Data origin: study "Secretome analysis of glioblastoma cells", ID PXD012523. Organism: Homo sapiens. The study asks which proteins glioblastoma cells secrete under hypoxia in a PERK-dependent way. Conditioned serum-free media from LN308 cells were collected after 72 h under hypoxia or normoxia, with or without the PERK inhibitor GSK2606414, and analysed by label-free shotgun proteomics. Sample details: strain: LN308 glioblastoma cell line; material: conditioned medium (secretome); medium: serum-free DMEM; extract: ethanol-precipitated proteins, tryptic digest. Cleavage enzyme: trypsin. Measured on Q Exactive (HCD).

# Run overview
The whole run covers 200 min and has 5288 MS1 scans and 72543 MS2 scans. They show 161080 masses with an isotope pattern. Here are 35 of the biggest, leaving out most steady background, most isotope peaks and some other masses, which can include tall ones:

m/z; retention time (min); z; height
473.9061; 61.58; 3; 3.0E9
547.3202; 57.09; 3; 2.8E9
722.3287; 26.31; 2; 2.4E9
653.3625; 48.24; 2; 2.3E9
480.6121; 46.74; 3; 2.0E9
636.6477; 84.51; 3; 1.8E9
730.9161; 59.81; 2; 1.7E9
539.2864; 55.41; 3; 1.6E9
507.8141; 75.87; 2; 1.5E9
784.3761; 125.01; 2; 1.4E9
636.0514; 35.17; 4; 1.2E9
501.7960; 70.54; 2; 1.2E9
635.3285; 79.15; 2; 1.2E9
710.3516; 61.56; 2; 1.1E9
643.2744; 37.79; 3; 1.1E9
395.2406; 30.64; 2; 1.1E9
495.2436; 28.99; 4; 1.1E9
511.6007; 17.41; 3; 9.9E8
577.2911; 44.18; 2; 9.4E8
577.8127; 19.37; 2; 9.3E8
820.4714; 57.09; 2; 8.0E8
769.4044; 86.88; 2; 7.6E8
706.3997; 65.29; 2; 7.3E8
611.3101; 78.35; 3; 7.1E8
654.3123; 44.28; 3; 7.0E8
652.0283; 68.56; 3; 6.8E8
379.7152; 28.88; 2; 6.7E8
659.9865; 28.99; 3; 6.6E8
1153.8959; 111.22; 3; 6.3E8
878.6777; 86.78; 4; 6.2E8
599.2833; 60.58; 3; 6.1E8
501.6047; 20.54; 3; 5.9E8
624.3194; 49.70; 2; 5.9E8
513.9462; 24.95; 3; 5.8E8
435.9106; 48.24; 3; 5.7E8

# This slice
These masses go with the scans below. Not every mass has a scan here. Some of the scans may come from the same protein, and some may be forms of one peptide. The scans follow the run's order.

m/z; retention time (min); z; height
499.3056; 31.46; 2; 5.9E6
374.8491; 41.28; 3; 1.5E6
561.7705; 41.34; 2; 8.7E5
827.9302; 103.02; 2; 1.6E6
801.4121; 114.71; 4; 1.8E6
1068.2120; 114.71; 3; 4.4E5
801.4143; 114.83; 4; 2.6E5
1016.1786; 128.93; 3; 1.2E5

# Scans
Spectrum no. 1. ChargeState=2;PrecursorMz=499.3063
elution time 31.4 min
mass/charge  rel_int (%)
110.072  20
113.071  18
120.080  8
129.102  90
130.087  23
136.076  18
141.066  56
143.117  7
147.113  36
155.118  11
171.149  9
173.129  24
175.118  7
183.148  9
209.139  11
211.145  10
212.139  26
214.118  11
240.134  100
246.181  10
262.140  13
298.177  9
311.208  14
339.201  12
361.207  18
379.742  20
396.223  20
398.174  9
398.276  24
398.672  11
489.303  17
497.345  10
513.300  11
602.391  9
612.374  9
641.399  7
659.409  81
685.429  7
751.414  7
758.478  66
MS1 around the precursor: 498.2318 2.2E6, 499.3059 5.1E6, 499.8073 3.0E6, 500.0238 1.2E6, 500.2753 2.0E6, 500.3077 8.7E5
Peptide: [Delta:H(2)C(2)]-GGVVGIKVDK
Assignment confidence: 0.90
Peaks accounted for: 240.134: b3 | 129.102: y1-H2O | 659.409: y6 | 758.478: y7 | 141.066: b2 | 147.113: y1 | 212.139: a3 | 398.276: internal VGIK | 130.087: y1-NH3 | 379.742: y7++ | 396.223: b5 | 113.071: a2 | 361.207: y3 | 489.303: y4 | 311.208: a4 | 262.140: y2 | 339.201: b4 | 602.391: y5 | 641.399: y6-H2O

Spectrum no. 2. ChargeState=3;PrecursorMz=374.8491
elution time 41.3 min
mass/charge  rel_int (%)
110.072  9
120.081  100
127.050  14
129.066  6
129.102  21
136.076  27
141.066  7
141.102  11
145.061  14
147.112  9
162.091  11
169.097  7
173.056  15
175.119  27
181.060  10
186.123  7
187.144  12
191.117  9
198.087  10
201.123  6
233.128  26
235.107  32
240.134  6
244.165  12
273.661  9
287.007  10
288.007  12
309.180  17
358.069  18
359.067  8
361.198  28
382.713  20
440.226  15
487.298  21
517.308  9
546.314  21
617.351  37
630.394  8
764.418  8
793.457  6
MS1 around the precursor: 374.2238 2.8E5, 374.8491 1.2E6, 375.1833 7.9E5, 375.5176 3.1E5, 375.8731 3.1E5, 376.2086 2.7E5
Peptide: DGADFAK[Carbamidomethyl]WR
Assignment confidence: 0.90
Peaks accounted for: 120.081: immonium F | 617.351: y4 | 361.198: y2 | 175.119: y1 | 546.314: y3 | 382.713: y5++ | 309.180: y4++ | 173.056: b2 | 440.226: y6++ | 145.061: a2 | 273.661: y3++ | 764.418: y5 | 129.066: internal GA

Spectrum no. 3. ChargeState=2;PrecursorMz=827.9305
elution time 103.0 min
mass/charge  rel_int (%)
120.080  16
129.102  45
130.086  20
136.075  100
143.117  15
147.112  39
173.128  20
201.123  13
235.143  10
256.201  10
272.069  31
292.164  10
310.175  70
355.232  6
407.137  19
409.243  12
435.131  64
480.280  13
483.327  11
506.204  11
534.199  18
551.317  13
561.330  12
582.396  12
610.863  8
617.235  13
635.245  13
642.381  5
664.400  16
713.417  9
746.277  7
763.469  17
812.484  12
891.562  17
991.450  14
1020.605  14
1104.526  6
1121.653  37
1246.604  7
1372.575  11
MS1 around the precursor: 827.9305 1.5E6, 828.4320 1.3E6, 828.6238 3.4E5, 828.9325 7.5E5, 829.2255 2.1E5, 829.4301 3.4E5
Peptide: C[Carbamidomethyl]Q[Ammonia-loss]YVTEKVLAAVYK
Assignment confidence: 0.75
Other candidates: anything else, probability 0.25
Peaks accounted for: 136.075: immonium Y | 310.175: y2 | 435.131: b3 | 129.102: y1-H2O | 147.112: y1 | 1121.653: y10 | 272.069: b2 | 173.128: internal VT-CO | 130.086: y1-NH3 | 407.137: a3 | 534.199: b4 | 891.562: y8 | 763.469: y7 | 664.400: y6 | 1020.605: y9 | 991.450: b8 | 635.245: b5 | 551.317: y5 | 617.235: b5-H2O | 480.280: y4 | 201.123: internal VT | 409.243: y3 | 561.330: y10++ | 506.204: a4 | 292.164: y2-H2O | 610.863: y11++ | 1246.604: b11 | 746.277: b6-H2O | 1104.526: b9 | 355.232: internal VLAA

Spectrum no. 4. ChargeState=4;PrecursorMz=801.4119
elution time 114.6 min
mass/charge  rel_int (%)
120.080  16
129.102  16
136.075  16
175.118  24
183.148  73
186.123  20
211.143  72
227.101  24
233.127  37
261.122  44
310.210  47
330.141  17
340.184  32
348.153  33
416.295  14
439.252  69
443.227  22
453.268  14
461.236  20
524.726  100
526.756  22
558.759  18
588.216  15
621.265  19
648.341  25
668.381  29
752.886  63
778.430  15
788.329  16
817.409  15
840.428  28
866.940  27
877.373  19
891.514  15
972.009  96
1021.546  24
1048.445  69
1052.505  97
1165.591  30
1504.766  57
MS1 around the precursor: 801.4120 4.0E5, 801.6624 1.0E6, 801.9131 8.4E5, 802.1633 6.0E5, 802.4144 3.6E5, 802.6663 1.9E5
Peptide: [Delta:H(2)C(2)]-YASIC[Carbamidomethyl]QQNGIVPIVEPEILPDGDHDLKR
Assignment confidence: 0.90
Peaks accounted for: 1052.505: y9 | 972.009: y17++ | 183.148: internal PI-CO | 211.143: internal PI | 439.252: internal PIVE | 1048.445: b9 | 752.886: y13++ | 1504.766: y13 | 310.210: internal IVP | 261.122: b2 | 233.127: a2 | 348.153: b3 | 340.184: internal PEI | 1165.591: y10 | 668.381: y5 | 840.428: y7 | 866.940: y15++ | 648.341: y17+++ | 227.101: internal EP | 1021.546: y18++ | 175.118: y1 | 526.756: y9++ | 443.227: b4-H2O | 461.236: b4 | 621.265: b5 | 330.141: b3-H2O | 136.075: immonium Y | 817.409: y14++ | 416.295: y3 | 453.268: internal PEIL

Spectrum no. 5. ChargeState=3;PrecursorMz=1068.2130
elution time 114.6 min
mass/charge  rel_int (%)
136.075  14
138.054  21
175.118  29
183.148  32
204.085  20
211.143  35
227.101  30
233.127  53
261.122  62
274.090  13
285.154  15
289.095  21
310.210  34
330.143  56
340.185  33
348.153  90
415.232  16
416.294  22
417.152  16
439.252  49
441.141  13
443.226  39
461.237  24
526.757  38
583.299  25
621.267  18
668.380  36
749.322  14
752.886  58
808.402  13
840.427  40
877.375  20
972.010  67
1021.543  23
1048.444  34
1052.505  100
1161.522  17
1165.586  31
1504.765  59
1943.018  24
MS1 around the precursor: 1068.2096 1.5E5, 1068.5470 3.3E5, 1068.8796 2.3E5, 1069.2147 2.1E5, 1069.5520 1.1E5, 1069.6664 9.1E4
The same neutral mass as scan 4, at another charge and at about the same time. Shared peaks include scan 4's y7, y9, y9++, y10, y13, y13++, y17++ and y18++.
Peptide: [Delta:H(2)C(2)]-YASIC[Carbamidomethyl]QQNGIVPIVEPEILPDGDHDLKR
Assignment confidence: 0.90
Peaks accounted for: 1052.505: y9 | 348.153: b3 | 972.010: y17++ | 261.122: b2 | 1504.765: y13 | 752.886: y13++ | 330.143: b3-H2O | 233.127: a2 | 439.252: internal PIVE | 840.427: y7 | 443.226: b4-H2O | 526.757: y9++ | 668.380: y5 | 211.143: internal PI | 1048.444: b9 | 310.210: internal IVP | 340.185: internal PEI | 183.148: internal PI-CO | 1165.586: y10 | 227.101: internal EP | 175.118: y1 | 583.299: y10++ | 461.237: b4 | 1943.018: y17 | 1021.543: y18++ | 416.294: y3 | 289.095: internal C[Carbamidomethyl]Q | 877.375: b7 | 621.267: b5 | 1161.522: b10 | 417.152: internal C[Carbamidomethyl]QQ | 285.154: internal NGI | 136.075: immonium Y | 749.322: b6 | 808.402: y14-H2O++

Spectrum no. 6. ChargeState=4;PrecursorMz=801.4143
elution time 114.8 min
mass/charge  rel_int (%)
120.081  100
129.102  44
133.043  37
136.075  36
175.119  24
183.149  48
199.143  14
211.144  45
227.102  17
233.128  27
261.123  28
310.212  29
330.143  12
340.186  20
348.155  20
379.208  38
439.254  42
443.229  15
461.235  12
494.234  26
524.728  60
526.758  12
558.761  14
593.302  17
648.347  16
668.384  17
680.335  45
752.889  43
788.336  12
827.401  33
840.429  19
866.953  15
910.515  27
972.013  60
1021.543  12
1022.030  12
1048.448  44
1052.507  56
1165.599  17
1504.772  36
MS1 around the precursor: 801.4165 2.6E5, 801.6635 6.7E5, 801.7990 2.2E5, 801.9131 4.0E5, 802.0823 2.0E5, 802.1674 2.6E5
Peptide: [Delta:H(2)C(2)]-YASIC[Carbamidomethyl]QQNGIVPIVEPEILPDGDHDLKR
Assignment confidence: 0.40
Other candidates: anything else, probability 0.60
Peaks accounted for: 972.013: y17++ | 1052.507: y9 | 183.149: internal PI-CO | 211.144: internal PI | 1048.448: b9 | 752.889: y13++ | 439.254: internal PIVE | 133.043: immonium C(cam) | 136.075: immonium Y | 1504.772: y13 | 310.212: internal IVP | 261.123: b2 | 233.128: a2 | 175.119: y1 | 340.186: internal PEI | 348.155: b3 | 840.429: y7 | 668.384: y5 | 227.102: internal EP | 1165.599: y10 | 648.347: y17+++ | 866.953: y15++ | 443.229: b4-H2O | 1021.543: y18++ | 526.758: y9++ | 461.235: b4 | 330.143: b3-H2O

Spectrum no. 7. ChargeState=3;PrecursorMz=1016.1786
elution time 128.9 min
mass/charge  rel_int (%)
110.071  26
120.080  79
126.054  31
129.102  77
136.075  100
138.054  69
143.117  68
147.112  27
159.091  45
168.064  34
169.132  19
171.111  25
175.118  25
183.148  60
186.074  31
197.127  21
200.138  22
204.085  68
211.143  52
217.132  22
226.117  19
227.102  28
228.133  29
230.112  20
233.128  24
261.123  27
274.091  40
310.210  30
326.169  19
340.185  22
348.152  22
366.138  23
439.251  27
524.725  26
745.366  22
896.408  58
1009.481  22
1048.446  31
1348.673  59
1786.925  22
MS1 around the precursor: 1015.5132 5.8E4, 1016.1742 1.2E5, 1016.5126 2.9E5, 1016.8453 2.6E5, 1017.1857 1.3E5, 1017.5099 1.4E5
Peptide: [Delta:H(2)C(2)]-YASIC[Carbamidomethyl]QQNGIVPIVEPEILPDGDHDLK
Assignment confidence: 0.35
Other candidates: anything else, probability 0.65
Peaks accounted for: 136.075: immonium Y | 129.102: y1-H2O | 1348.673: y12 | 896.408: y8 | 1048.446: b9 | 310.210: internal IVP | 147.112: y1 | 261.123: b2 | 439.251: internal PIVE | 110.071: immonium H | 233.128: a2 | 1786.925: y16 | 348.152: b3 | 1009.481: y9 | 340.185: internal PEI | 326.169: internal VEP

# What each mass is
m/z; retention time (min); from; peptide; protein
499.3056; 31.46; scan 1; [Delta:H(2)C(2)]-GGVVGIKVDK; ALDOA
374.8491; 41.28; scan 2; DGADFAK[Carbamidomethyl]WR; ALDOA (or a close relative)
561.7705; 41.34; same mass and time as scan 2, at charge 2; DGADFAK[Carbamidomethyl]WR; ALDOA (or a close relative)
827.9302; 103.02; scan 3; C[Carbamidomethyl]Q[Ammonia-loss]YVTEKVLAAVYK (uncertain); ALDOA (or a close relative), if the peptide is right
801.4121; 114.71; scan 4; [Delta:H(2)C(2)]-YASIC[Carbamidomethyl]QQNGIVPIVEPEILPDGDHDLKR; ALDOA (or a close relative)
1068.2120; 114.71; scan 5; [Delta:H(2)C(2)]-YASIC[Carbamidomethyl]QQNGIVPIVEPEILPDGDHDLKR; ALDOA (or a close relative)
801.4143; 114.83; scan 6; [Delta:H(2)C(2)]-YASIC[Carbamidomethyl]QQNGIVPIVEPEILPDGDHDLKR (only a guess); ALDOA (or a close relative), if the peptide is right
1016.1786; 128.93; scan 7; [Delta:H(2)C(2)]-YASIC[Carbamidomethyl]QQNGIVPIVEPEILPDGDHDLK (only a guess); ALDOA (or a close relative), if the peptide is right

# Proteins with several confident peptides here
- Scans 1, 2, 4 and 5: 3 peptides of Fructose-bisphosphate aldolase A (ALDOA, P04075). These scans cover residues 102-111, 141-149 and 174-201 of its 364 residues. 2 of the peptides could also come from a close relative. Scans 3, 6 and 7 may belong here too.